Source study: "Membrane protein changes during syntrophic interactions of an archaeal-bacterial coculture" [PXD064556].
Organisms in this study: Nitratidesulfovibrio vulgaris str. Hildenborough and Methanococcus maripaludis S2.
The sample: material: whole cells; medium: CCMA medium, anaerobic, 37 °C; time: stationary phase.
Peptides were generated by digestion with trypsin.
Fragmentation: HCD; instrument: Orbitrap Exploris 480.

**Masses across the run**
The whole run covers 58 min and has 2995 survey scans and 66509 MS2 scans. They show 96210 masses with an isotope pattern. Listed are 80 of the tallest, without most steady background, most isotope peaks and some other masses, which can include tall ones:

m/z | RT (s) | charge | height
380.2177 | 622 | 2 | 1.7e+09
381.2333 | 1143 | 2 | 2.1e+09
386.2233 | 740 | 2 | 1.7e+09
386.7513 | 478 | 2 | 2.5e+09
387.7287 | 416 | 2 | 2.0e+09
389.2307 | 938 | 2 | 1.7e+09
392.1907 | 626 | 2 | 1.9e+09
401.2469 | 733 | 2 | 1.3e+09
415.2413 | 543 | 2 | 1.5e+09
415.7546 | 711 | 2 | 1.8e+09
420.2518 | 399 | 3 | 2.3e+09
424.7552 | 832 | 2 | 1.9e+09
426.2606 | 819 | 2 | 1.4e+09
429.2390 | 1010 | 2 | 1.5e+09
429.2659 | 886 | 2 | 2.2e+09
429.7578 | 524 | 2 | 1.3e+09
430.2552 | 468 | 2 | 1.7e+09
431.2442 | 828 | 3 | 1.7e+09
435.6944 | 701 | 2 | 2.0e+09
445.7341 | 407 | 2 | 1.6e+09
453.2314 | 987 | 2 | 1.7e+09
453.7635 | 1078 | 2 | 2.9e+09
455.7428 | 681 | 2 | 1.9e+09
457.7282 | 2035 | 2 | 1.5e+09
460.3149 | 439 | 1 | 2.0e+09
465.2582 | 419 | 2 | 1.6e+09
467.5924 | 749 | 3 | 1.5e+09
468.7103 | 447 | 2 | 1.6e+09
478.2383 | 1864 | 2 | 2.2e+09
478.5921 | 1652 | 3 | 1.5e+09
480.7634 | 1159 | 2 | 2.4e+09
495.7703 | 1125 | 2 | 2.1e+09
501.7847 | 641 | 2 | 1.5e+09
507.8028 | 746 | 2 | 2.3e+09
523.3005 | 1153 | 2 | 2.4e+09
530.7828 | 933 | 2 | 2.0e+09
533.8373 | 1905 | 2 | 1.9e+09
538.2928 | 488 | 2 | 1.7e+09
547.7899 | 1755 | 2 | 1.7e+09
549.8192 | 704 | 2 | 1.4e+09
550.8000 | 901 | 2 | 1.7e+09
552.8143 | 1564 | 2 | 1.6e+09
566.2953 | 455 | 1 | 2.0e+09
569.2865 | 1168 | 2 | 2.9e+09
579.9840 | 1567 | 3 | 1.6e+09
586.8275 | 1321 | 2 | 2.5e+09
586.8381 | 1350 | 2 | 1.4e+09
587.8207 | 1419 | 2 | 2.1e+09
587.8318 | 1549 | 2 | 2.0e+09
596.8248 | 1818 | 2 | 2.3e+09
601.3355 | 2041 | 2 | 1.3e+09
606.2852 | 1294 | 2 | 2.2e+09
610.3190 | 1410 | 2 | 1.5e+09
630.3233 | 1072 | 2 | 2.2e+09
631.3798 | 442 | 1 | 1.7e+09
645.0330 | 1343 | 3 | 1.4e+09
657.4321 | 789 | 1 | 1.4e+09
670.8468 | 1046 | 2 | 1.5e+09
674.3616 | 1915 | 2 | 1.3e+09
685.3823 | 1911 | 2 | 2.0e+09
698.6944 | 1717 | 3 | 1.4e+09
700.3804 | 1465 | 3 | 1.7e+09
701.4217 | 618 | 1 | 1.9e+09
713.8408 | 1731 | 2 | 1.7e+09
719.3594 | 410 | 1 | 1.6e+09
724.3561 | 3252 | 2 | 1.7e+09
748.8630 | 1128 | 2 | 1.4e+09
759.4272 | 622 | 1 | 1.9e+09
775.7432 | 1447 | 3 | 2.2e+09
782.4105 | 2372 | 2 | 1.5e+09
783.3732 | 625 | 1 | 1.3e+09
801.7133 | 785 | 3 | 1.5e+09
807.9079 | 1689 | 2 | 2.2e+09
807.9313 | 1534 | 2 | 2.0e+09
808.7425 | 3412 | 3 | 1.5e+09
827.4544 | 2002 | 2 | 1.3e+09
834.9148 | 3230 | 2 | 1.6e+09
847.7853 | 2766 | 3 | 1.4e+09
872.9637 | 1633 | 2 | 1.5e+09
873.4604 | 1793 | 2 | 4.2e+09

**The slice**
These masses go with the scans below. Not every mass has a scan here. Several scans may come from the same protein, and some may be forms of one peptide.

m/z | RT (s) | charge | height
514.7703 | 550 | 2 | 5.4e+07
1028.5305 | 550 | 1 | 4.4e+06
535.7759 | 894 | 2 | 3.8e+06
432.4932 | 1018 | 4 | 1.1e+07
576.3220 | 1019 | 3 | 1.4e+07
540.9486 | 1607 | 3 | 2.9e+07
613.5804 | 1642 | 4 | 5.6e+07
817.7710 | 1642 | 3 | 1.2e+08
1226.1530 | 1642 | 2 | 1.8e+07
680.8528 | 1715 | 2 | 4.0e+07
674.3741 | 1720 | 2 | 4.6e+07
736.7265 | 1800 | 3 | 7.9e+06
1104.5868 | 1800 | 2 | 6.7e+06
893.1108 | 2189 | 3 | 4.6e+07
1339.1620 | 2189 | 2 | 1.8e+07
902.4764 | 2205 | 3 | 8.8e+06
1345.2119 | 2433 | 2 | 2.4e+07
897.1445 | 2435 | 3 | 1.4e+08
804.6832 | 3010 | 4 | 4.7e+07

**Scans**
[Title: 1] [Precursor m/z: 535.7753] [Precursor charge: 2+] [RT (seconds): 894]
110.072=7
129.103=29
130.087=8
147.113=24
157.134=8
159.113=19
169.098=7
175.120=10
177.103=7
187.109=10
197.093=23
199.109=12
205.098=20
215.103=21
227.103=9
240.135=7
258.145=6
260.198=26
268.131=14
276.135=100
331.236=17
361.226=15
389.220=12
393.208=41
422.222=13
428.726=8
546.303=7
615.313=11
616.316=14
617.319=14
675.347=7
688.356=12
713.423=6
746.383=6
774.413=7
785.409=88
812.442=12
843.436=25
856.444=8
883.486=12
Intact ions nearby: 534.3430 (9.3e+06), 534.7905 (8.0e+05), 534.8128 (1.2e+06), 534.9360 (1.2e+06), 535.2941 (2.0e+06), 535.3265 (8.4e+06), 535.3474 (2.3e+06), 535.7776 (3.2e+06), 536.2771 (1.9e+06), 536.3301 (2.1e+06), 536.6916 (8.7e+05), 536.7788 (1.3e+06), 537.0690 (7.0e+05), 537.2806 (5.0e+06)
Fragment annotation:
175.12: y1+ +R
617.32: y5+
688.36: y6+ +A
785.41: y7+ +P
393.21: y7++
856.44: y8+ +A
428.73: y8++
215.10: b2+ +(ac)-AT
197.09: b2-H2O+
268.13: b3-H2O+
187.11: a2+
258.15: a3+
240.14: APA internal
110.07: immonium H
First choice: (ac)-ATAPASHAFR
Confidence: 99%
Source protein: Chaperone protein HtpG (htpG, Q728G0, Nitratidesulfovibrio vulgaris)

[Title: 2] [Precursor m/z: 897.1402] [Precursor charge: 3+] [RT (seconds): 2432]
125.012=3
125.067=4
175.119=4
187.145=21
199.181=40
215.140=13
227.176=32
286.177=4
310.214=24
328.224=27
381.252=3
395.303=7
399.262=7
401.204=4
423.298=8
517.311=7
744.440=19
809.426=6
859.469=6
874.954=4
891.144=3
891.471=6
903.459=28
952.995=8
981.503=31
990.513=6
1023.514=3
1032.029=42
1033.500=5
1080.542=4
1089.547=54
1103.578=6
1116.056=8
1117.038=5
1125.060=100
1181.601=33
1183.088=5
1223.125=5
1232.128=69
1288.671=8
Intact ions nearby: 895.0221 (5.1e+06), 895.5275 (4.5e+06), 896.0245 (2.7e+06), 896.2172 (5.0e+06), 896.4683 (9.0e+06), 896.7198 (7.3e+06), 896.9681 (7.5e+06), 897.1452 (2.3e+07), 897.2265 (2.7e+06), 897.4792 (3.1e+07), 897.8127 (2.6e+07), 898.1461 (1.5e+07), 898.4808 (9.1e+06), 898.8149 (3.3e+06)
Fragment annotation:
175.12: y1+ +R
517.31: y5+
744.44: y7+ +NL
859.47: y8+ +D
990.51: y9+ +M
809.43: y14++
874.95: y15++ +M
903.46: y16++ +G
953.00: y17++ +V
981.50: y18++ +G
1032.03: y19++ +T
1089.55: y20++ +D
1125.06: y21++ +A
1181.60: y22++ +I
1232.13: y23++ +T
1288.67: y24++ +L
227.18: b2+ +IL
328.22: b3+ +T
1023.51: y19-NH3++
1080.54: y20-H2O++
1116.06: y21-H2O++
1223.13: y23-H2O++
310.21: b3-H2O+
423.30: b4-H2O+
199.18: a2+
891.14: precursor-H2O+++
891.47: precursor-NH3+++
187.15: LT-CO internal
215.14: LT internal
286.18: TIA internal
399.26: LTIA internal
401.20: TIAD internal
First choice: ILTIADTGVGMTRQELMDNLGTIAR
Confidence: 99%
Source protein: Chaperone protein HtpG (htpG, Q728G0, Nitratidesulfovibrio vulgaris)

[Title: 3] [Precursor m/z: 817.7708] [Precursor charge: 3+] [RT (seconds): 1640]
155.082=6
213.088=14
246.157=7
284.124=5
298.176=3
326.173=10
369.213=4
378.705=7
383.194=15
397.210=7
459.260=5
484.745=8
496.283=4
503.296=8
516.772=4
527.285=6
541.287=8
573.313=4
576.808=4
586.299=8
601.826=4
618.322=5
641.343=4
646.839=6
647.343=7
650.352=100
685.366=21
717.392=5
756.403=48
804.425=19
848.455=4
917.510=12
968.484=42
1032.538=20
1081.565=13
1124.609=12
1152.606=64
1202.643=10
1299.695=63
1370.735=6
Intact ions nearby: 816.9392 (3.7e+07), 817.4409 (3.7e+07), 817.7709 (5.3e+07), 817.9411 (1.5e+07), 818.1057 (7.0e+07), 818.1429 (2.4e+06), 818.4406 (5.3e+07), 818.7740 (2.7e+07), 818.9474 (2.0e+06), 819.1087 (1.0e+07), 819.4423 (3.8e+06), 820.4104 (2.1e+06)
Fragment annotation:
246.16: y2+ +AR
503.30: y4+ +KE
618.32: y5+ +D
717.39: y6+ +V
804.43: y7+ +S
917.51: y8+ +I
459.26: y8++
1032.54: y9+ +D
516.77: y9++
573.31: y10++ +I
1202.64: y11+ +G
601.83: y11++
1299.70: y12+ +P
650.35: y12++
1370.74: y13+ +A
848.46: y16++ +PDL
586.30: b6+
685.37: b7+ +V
756.40: b8+ +A
378.71: b8++
968.48: b10+ +PD
484.75: b10++
1081.57: b11+ +L
541.29: b11++
1152.61: b12+ +A
576.81: b12++
641.34: y12-H2O++
1124.61: a12+
155.08: PG internal
213.09: PD internal
284.12: APD internal
326.17: PDL internal
383.19: VAPD internal
397.21: APDL internal
First choice: SRGDAVVAPDLAPGIDISVDKEAR
Confidence: 99%
Source protein: Chaperone protein HtpG (htpG, Q728G0, Nitratidesulfovibrio vulgaris)

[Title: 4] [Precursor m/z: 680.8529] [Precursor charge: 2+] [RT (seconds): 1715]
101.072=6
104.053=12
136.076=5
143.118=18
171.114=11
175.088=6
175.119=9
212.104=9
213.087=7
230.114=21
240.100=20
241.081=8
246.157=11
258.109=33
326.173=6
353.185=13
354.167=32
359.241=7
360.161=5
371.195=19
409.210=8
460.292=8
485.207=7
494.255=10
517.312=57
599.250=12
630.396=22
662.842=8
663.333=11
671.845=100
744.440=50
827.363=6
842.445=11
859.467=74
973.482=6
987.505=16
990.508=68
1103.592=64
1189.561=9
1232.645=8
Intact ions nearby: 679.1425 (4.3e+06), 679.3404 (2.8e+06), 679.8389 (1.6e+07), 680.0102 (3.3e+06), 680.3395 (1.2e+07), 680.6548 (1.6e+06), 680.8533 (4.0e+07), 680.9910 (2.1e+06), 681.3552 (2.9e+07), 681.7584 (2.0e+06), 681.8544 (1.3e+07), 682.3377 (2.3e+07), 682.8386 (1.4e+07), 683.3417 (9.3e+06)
Compared with scan 2, this peptide measures about 1328.71 Da lighter. The peaks in common include that scan's y1+, y5+, y7+, y8+ and y9+.
Fragment annotation:
175.12: y1+ +R
246.16: y2+ +A
359.24: y3+ +I
460.29: y4+ +T
517.31: y5+ +G
630.40: y6+ +L
744.44: y7+ +N
859.47: y8+ +D
990.51: y9+ +M
1103.59: y10+ +L
1232.65: y11+ +E
258.11: b2+ +QE
371.20: b3+ +L
842.45: y8-NH3+
973.48: y9-NH3+
240.10: b2-H2O+
241.08: b2-NH3+
353.19: b3-H2O+
354.17: b3-NH3+
485.21: b4-NH3+
599.25: b5-H2O+
827.36: b7-NH3+
101.07: a1+
230.11: a2+
671.85: precursor-H2O++
143.12: LG-CO internal
171.11: LG internal
360.16: LMD internal
104.05: immonium M
First choice: QELMDNLGTIAR
Confidence: 99%
Source protein: Chaperone protein HtpG (htpG, Q728G0, Nitratidesulfovibrio vulgaris)

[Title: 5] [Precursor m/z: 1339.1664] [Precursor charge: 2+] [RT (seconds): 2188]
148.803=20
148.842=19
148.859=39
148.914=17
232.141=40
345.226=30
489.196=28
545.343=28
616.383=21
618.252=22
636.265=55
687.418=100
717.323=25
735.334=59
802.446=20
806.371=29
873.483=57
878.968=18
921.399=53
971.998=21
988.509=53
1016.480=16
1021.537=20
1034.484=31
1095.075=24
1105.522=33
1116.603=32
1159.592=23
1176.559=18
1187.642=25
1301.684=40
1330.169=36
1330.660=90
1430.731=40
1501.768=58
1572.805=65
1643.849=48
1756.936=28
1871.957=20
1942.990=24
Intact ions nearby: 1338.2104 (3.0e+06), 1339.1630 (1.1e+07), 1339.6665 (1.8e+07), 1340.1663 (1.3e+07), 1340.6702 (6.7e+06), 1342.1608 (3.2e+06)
Fragment annotation:
232.14: y2+ +GR
345.23: y3+ +I
545.34: y5+ +SI
616.38: y6+ +A
687.42: y7+ +A
802.45: y8+ +D
873.48: y9+ +A
988.51: y10+ +D
1116.60: y11+ +K
1187.64: y12+ +A
1301.68: y13+ +N
1430.73: y14+ +E
1501.77: y15+ +A
1572.81: y16+ +A
1643.85: y17+ +A
1756.94: y18+ +L
878.97: y18++
1871.96: y19+ +D
1942.99: y20+ +A
972.00: y20++
1021.54: y21++ +V
1095.08: y22++ +F
489.20: b5+
636.27: b6+ +F
735.33: b7+ +V
806.37: b8+ +A
921.40: b9+ +D
1034.48: b10+ +L
1105.52: b11+ +A
1176.56: b12+ +A
618.25: b6-H2O+
717.32: b7-H2O+
1016.48: b10-H2O+
1330.17: precursor-H2O++
1330.66: precursor-NH3++
First choice: SGSEQFVADLAAAENAKDADAASIIGR
Confidence: 99%
Source protein: Chaperone protein HtpG (htpG, Q728G0, Nitratidesulfovibrio vulgaris)

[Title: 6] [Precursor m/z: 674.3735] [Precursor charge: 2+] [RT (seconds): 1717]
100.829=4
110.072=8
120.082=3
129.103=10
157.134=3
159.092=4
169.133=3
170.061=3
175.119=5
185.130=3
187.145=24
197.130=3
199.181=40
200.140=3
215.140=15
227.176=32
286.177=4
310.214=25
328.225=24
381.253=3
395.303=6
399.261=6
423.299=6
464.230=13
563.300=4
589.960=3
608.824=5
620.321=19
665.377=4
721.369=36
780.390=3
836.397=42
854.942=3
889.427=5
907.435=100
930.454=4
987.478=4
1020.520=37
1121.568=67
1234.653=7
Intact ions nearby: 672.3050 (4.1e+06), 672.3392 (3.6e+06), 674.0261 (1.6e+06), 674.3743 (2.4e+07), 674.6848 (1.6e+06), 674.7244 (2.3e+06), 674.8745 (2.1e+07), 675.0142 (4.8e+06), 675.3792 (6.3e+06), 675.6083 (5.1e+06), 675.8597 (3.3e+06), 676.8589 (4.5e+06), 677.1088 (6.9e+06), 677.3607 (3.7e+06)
Against scan 2, this peptide measures about 1341.67 Da lighter. Recurring here: scan 2's b2+, b3+ and y1+.
Fragment annotation:
175.12: y1+ +R
464.23: y4+ +GMT
563.30: y5+ +V
620.32: y6+ +G
721.37: y7+ +T
836.40: y8+ +D
907.44: y9+ +A
1020.52: y10+ +I
1121.57: y11+ +T
1234.65: y12+ +L
227.18: b2+ +IL
328.23: b3+ +T
889.43: y9-H2O+
608.82: y12-H2O++
310.21: b3-H2O+
423.30: b4-H2O+
199.18: a2+
157.13: IA-CO internal
185.13: IA internal
187.15: LT-CO internal
197.13: LT-H2O internal
215.14: LT internal
286.18: TIA internal
399.26: LTIA internal
First choice: ILTIADTGVGMTR
Confidence: 99%
Source protein: Chaperone protein HtpG (htpG, Q728G0, Nitratidesulfovibrio vulgaris)

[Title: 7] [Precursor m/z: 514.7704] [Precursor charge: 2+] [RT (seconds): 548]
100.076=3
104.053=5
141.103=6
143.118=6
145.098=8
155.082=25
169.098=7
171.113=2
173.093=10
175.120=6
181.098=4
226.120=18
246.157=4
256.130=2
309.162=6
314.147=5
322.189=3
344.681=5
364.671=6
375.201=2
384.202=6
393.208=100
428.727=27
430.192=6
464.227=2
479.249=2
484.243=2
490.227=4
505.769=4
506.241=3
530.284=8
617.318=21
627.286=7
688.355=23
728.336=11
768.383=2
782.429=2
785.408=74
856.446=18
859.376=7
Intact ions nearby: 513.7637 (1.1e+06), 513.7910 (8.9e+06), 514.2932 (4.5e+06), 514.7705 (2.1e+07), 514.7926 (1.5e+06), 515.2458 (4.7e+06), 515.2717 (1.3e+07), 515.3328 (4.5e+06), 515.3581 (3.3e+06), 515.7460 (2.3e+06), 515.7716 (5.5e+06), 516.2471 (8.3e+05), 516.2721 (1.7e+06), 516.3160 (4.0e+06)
Against scan 1, this peptide measures about 42.01 Da lighter. Shared peaks include scan 1's y1+, y5+, y6+, y7+, y7++, y8+ and y8++. Shifted by that mass: scan 1's b2+ to 173.09.
Fragment annotation:
175.12: y1+ +R
322.19: y2+ +F
530.28: y4+ +HA
617.32: y5+ +S
309.16: y5++
688.36: y6+ +A
344.68: y6++
785.41: y7+ +P
393.21: y7++
856.45: y8+ +A
428.73: y8++
479.25: y9++ +T
173.09: b2+ +AT
768.38: y7-NH3+
384.20: y7-H2O++
155.08: b2-H2O+
226.12: b3-H2O+
145.10: a2+
505.77: precursor-H2O++
141.10: AP-CO internal
169.10: AP internal
256.13: PAS internal
464.23: PASHA internal
First choice: ATAPASHAFR
Confidence: 99%
Source protein: Chaperone protein HtpG (htpG, Q728G0, Nitratidesulfovibrio vulgaris)
Looks chimeric with: GLMTHDEAR (2+, m/z 515.25): b2+ 171.11, y2+ 246.16, y3+ 375.20, y4+ 490.23, y5+ 627.29, y6+ 728.34, y7+ 859.38

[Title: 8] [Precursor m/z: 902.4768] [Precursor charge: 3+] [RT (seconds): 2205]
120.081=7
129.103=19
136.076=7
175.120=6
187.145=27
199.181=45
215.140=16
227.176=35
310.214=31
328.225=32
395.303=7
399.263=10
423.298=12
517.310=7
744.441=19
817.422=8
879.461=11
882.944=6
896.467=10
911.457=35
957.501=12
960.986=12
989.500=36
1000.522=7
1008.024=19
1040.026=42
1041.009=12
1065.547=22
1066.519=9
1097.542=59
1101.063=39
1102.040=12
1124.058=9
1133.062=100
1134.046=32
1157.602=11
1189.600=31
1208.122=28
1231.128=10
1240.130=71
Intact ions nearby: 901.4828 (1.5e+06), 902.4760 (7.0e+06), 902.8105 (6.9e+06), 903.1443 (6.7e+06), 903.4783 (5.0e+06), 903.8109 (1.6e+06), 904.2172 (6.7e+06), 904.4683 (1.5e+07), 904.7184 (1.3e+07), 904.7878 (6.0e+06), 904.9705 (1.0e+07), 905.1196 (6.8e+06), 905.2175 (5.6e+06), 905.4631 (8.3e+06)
Relative to scan 2, the neutral mass is about 16.01 Da heavier. Shared peaks include that scan's b2+, b3+, y1+, y5+ and y7+. Moved by the same mass, divided by the ion's charge: scan 2's y14++ to 817.42, y15++ to 882.94, y16++ to 911.46, y17++ to 960.99, y18++ to 989.50.
Fragment annotation:
175.12: y1+ +R
517.31: y5+
744.44: y7+ +NL
817.42: y14++
882.94: y15++ +M
911.46: y16++ +G
960.99: y17++ +V
989.50: y18++ +G
1040.03: y19++ +T
1097.54: y20++ +D
1133.06: y21++ +A
1189.60: y22++ +I
1240.13: y23++ +T
227.18: b2+ +IL
328.23: b3+ +T
879.46: y16-CH4SO++
957.50: y18-CH4SO++
1008.02: y19-CH4SO++
1101.06: y21-CH4SO++
1124.06: y21-H2O++
1157.60: y22-CH4SO++
1208.12: y23-CH4SO++
1231.13: y23-H2O++
310.21: b3-H2O+
423.30: b4-H2O+
199.18: a2+
896.47: precursor-H2O+++
187.15: LT-CO internal
215.14: LT internal
399.26: LTIA internal
First choice: ILTIADTGVGMTRQELM(ox)DNLGTIAR
Confidence: 99%
Source protein: Chaperone protein HtpG (htpG, Q728G0, Nitratidesulfovibrio vulgaris)

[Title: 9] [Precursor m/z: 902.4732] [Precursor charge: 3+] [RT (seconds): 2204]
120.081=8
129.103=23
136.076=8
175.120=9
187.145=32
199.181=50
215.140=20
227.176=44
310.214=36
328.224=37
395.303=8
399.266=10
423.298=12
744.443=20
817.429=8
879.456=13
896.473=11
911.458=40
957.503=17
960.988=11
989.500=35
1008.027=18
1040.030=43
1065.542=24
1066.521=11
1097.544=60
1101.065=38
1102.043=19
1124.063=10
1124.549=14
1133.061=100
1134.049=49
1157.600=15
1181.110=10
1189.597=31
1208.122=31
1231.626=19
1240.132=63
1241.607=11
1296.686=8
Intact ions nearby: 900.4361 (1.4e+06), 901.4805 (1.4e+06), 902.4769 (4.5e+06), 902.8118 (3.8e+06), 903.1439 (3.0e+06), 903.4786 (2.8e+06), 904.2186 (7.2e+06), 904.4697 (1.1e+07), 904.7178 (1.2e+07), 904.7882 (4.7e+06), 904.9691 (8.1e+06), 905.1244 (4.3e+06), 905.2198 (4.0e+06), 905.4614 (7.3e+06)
The same precursor as scan 8 and at about the same time. Shared peaks include that scan's y16++, y17++, y18++, y19++, y20++, y21++, y22++ and y23++.
Fragment annotation:
175.12: y1+ +R
744.44: y7+
817.43: y14++
911.46: y16++ +GM
960.99: y17++ +V
989.50: y18++ +G
1040.03: y19++ +T
1097.54: y20++ +D
1133.06: y21++ +A
1189.60: y22++ +I
1240.13: y23++ +T
1296.69: y24++ +L
227.18: b2+ +IL
328.22: b3+ +T
879.46: y16-CH4SO++
957.50: y18-CH4SO++
1008.03: y19-CH4SO++
1065.54: y20-CH4SO++
1101.07: y21-CH4SO++
1124.06: y21-H2O++
1124.55: y21-NH3++
1157.60: y22-CH4SO++
1181.11: y22-NH3++
1208.12: y23-CH4SO++
1231.63: y23-NH3++
310.21: b3-H2O+
423.30: b4-H2O+
199.18: a2+
896.47: precursor-H2O+++
187.15: LT-CO internal
215.14: LT internal
399.27: LTIA internal
First choice: ILTIADTGVGMTRQELM(ox)DNLGTIAR
Confidence: 85%
Source protein: Chaperone protein HtpG (htpG, Q728G0, Nitratidesulfovibrio vulgaris)

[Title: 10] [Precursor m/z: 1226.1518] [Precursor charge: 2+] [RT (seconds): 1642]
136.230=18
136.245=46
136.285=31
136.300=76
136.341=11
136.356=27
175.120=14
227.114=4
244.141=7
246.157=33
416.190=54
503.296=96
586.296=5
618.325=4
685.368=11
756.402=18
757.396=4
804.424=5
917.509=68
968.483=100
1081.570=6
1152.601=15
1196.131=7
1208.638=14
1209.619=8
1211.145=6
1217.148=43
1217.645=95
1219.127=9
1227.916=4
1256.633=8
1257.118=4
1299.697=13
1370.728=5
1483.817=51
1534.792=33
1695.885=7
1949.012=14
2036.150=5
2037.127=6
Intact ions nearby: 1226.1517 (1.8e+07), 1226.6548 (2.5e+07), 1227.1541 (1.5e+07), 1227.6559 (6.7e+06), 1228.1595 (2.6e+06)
Same neutral mass as scan 3, in a different charge state and at about the same time. The peaks in common include scan 3's b12+, y2+, y4+, y5+, y7+, y8+, y12+ and y13+.
Fragment annotation:
175.12: y1+ +R
246.16: y2+ +A
503.30: y4+ +KE
618.33: y5+ +D
804.42: y7+ +SV
917.51: y8+ +I
1299.70: y12+
1370.73: y13+ +A
1483.82: y14+ +L
1695.89: y16+ +PD
244.14: b2+ +SR
416.19: b4+ +GD
586.30: b6+ +AV
685.37: b7+ +V
756.40: b8+ +A
968.48: b10+ +PD
1081.57: b11+ +L
1152.60: b12+ +A
1534.79: b16+
1949.01: b20+
227.11: b2-NH3+
1217.15: precursor-H2O++
1217.65: precursor-NH3++
First choice: SRGDAVVAPDLAPGIDISVDKEAR
Confidence: 99%
Source protein: Chaperone protein HtpG (htpG, Q728G0, Nitratidesulfovibrio vulgaris)

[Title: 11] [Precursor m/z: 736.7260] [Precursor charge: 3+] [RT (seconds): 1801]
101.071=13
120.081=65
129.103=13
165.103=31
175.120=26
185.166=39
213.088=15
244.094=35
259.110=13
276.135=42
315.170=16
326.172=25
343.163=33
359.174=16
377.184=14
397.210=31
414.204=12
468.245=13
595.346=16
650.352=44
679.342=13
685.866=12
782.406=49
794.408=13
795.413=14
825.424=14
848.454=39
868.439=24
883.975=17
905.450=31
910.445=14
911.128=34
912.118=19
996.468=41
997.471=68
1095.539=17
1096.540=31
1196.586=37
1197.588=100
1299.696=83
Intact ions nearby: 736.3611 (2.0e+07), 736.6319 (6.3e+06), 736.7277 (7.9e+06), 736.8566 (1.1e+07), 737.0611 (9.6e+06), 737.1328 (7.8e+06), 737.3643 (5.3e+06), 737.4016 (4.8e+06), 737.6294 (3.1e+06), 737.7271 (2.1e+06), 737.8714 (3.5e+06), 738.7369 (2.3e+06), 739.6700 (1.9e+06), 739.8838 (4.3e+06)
Against scan 10, the neutral mass is about 243.13 Da lighter. The peaks in common include scan 10's y1+ and y12+. Moved by the same mass: scan 10's b6+ to 343.16 (b4+ here).
Fragment annotation:
175.12: y1+ +R
1299.70: y12+
650.35: y12++
685.87: y13++ +A
848.45: y16++ +PDL
883.98: y17++ +A
244.09: b3+ +GDA
343.16: b4+ +V
315.17: a4+
326.17: PDL internal
397.21: APDL internal
First choice: GDAVVAPDLAPGIDISVDKEAR
Confidence: 90%
Source protein: Chaperone protein HtpG (htpG, Q728G0, Nitratidesulfovibrio vulgaris)
Looks chimeric with: FQTVSDFEEITR (2+, m/z 736.36): b2+ 276.14, b3+ 377.18, y6+ 794.41, y8+ 996.47, y9+ 1095.54, y10+ 1196.59

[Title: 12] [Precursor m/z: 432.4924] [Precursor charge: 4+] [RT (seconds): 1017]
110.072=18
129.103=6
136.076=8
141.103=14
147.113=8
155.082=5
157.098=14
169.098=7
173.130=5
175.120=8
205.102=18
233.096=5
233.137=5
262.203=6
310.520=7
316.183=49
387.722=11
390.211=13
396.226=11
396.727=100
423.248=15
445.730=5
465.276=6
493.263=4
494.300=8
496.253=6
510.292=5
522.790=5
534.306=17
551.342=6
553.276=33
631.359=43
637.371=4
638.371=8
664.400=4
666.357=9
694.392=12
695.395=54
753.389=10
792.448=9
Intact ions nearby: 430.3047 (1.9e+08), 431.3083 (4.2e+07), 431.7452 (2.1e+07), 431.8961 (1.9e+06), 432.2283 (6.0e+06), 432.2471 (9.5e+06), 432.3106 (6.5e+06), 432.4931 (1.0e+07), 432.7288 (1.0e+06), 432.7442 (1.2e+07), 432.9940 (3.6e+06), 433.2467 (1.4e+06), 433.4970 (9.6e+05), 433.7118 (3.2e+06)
Fragment annotation:
175.12: y1+ +R
390.21: y3+ +TN
553.28: y4+ +Y
666.36: y5+ +L
753.39: y6+ +S
445.73: y7++ +H
496.25: y8++ +T
510.29: b4+
493.26: b4-NH3+
522.79: b9-NH3++
110.07: immonium H
136.08: immonium Y
First choice: KMLHIITHSLYTNR
Confidence: 99%
Source protein: Chaperone protein HtpG (htpG, Q728G0, Nitratidesulfovibrio vulgaris)

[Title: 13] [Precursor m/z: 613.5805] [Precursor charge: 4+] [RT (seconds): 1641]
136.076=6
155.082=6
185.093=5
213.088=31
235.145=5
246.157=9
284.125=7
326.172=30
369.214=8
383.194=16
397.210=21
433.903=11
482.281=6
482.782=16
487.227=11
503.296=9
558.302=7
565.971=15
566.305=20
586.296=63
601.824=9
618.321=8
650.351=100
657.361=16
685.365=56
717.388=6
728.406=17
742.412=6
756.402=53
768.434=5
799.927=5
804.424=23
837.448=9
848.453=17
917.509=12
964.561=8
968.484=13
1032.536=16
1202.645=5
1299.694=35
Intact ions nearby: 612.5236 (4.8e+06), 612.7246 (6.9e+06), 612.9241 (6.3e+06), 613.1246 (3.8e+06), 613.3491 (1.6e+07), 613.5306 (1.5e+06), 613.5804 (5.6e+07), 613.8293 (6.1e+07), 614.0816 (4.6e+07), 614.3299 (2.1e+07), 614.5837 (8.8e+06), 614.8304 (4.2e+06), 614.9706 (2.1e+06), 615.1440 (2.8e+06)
The same neutral mass as scan 3, at another charge and at about the same time. The peaks in common include that scan's y7+, y8+, y9+, y11+, y11++, y12+, y12++ and y16++.
Fragment annotation:
246.16: y2+ +AR
503.30: y4+ +KE
618.32: y5+ +D
717.39: y6+ +V
804.42: y7+ +S
917.51: y8+ +I
1032.54: y9+ +D
1202.65: y11+ +GI
601.82: y11++
1299.69: y12+ +P
650.35: y12++
433.90: y12+++
742.41: y14++ +LA
799.93: y15++ +D
848.45: y16++ +P
565.97: y16+++
487.23: b5+
586.30: b6+ +V
685.37: b7+ +V
756.40: b8+ +A
968.48: b10+ +PD
558.30: a6+
728.41: a8+
155.08: PG internal
185.09: PD-CO internal
213.09: PD internal
284.13: APD internal
326.17: PDL internal
383.19: VAPD internal
397.21: APDL internal
566.31: y16+++ M+1
First choice: SRGDAVVAPDLAPGIDISVDKEAR
Confidence: 99%
Source protein: Chaperone protein HtpG (htpG, Q728G0, Nitratidesulfovibrio vulgaris)

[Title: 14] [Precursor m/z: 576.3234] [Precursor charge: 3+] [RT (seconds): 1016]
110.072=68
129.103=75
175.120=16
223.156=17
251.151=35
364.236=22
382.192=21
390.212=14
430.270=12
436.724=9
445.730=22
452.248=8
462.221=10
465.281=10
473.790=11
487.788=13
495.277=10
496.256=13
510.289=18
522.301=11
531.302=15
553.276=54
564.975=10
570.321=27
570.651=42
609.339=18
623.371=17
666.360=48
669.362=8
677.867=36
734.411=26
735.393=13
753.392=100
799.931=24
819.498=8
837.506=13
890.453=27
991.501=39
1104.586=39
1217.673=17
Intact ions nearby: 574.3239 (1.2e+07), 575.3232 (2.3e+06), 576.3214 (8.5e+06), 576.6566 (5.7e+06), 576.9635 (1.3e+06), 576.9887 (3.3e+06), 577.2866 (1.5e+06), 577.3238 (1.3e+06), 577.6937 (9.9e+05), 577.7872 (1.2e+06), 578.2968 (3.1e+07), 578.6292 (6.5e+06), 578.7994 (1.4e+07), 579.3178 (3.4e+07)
Same neutral mass as scan 12, in a different charge state and at about the same time. Shared peaks include scan 12's b4+, y1+, y3+, y4+, y5+, y6+, y7++ and y8++.
Fragment annotation:
175.12: y1+ +R
390.21: y3+ +TN
553.28: y4+ +Y
666.36: y5+ +L
753.39: y6+ +S
890.45: y7+ +H
445.73: y7++
991.50: y8+ +T
496.26: y8++
1104.59: y9+ +I
1217.67: y10+ +I
609.34: y10++
677.87: y11++ +H
452.25: y11+++
734.41: y12++ +L
799.93: y13++ +M
510.29: b4+
623.37: b5+ +I
837.51: b7+ +IT
487.79: b8++ +H
531.30: b9++ +S
436.72: y7-H2O++
669.36: y11-NH3++
819.50: b7-H2O+
522.30: b9-H2O++
570.32: precursor-H2O+++
570.65: precursor-NH3+++
223.16: LH-CO internal
251.15: LH internal
364.24: LHI internal
382.19: MLH internal
465.28: HIIT internal
495.28: MLHI internal
110.07: immonium H
First choice: KMLHIITHSLYTNR
Confidence: 99%
Source protein: Chaperone protein HtpG (htpG, Q728G0, Nitratidesulfovibrio vulgaris)

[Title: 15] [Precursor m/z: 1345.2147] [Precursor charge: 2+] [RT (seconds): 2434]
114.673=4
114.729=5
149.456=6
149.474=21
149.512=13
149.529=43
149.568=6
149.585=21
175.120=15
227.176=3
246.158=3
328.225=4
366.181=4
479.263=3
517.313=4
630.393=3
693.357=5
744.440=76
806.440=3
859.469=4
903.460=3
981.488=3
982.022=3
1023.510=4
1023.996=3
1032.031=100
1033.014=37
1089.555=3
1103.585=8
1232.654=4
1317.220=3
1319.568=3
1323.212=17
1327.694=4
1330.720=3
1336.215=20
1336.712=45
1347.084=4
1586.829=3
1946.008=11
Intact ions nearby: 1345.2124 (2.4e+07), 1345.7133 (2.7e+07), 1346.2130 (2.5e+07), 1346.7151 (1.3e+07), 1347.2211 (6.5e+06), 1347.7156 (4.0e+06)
The same neutral mass as scan 2, in a different charge state and at about the same time. The peaks in common include scan 2's b3+, y1+, y5+, y7+, y8+, y16++, y19++ and y20++.
Fragment annotation:
175.12: y1+ +R
246.16: y2+ +A
517.31: y5+ +GTI
630.39: y6+ +L
744.44: y7+ +N
859.47: y8+ +D
1103.59: y10+ +LM
1232.65: y11+ +E
903.46: y16++
1032.03: y19++ +TGV
1089.56: y20++ +D
227.18: b2+ +IL
328.23: b3+ +T
1586.83: b15+
1946.01: b18+ +LMD
1023.51: y19-NH3++
1336.22: precursor-H2O++
1336.71: precursor-NH3++
First choice: ILTIADTGVGMTRQELMDNLGTIAR
Confidence: 99%
Source protein: Chaperone protein HtpG (htpG, Q728G0, Nitratidesulfovibrio vulgaris)

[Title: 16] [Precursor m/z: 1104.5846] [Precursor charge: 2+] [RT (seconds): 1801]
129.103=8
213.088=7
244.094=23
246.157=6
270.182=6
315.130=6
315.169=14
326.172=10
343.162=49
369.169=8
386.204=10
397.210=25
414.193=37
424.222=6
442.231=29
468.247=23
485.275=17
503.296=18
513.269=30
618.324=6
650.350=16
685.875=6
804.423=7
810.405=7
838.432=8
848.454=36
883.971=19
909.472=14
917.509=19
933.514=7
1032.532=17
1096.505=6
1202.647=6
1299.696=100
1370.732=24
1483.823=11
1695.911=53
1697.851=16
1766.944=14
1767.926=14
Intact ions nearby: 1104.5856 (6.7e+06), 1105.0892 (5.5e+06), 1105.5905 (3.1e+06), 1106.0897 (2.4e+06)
The same neutral mass as scan 11, in a different charge state and at about the same time. Shared peaks include that scan's b3+, b4+, y12+, y12++, y13++, y16++ and y17++.
Fragment annotation:
246.16: y2+ +AR
503.30: y4+ +KE
618.32: y5+ +D
804.42: y7+ +SV
917.51: y8+ +I
1032.53: y9+ +D
1202.65: y11+ +GI
1299.70: y12+ +P
650.35: y12++
1370.73: y13+ +A
685.88: y13++
1483.82: y14+ +L
1695.91: y16+ +PD
848.45: y16++
1766.94: y17+ +A
883.97: y17++
933.51: y18++ +V
244.09: b3+ +GDA
343.16: b4+ +V
442.23: b5+ +V
513.27: b6+ +A
838.43: b9+ +PDL
909.47: b10+ +A
424.22: b5-H2O+
315.17: a4+
485.28: a6+
213.09: PD internal
270.18: AVV internal
326.17: PDL internal
397.21: APDL internal
First choice: GDAVVAPDLAPGIDISVDKEAR
Confidence: 99%
Source protein: Chaperone protein HtpG (htpG, Q728G0, Nitratidesulfovibrio vulgaris)

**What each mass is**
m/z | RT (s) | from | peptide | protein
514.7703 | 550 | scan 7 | ATAPASHAFR | htpG
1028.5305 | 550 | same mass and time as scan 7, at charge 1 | ATAPASHAFR | htpG
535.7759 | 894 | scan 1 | (ac)-ATAPASHAFR | htpG
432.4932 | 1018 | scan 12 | KMLHIITHSLYTNR | htpG
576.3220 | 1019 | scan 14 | KMLHIITHSLYTNR | htpG
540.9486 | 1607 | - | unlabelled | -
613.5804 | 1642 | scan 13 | SRGDAVVAPDLAPGIDISVDKEAR | htpG
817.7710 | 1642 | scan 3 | SRGDAVVAPDLAPGIDISVDKEAR | htpG
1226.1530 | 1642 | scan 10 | SRGDAVVAPDLAPGIDISVDKEAR | htpG
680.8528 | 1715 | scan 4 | QELMDNLGTIAR | htpG
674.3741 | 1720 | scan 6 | ILTIADTGVGMTR | htpG
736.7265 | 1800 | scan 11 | GDAVVAPDLAPGIDISVDKEAR | htpG
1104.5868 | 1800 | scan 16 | GDAVVAPDLAPGIDISVDKEAR | htpG
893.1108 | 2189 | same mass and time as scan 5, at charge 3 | SGSEQFVADLAAAENAKDADAASIIGR | htpG
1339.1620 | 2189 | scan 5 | SGSEQFVADLAAAENAKDADAASIIGR | htpG
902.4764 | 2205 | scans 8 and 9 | ILTIADTGVGMTRQELM(ox)DNLGTIAR | htpG
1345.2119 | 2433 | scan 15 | ILTIADTGVGMTRQELMDNLGTIAR | htpG
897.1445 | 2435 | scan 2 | ILTIADTGVGMTRQELMDNLGTIAR | htpG
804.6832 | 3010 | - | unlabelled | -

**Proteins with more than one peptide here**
- Scans 1, 2, 3, 4, 5, 6, 7, 8, 9, 10, 11, 12, 13, 14, 15 and 16: 8 peptides of Chaperone protein HtpG (htpG, Q728G0, Nitratidesulfovibrio vulgaris). These scans cover residues 2-11, 16-29 and 52-127 of its 637 residues.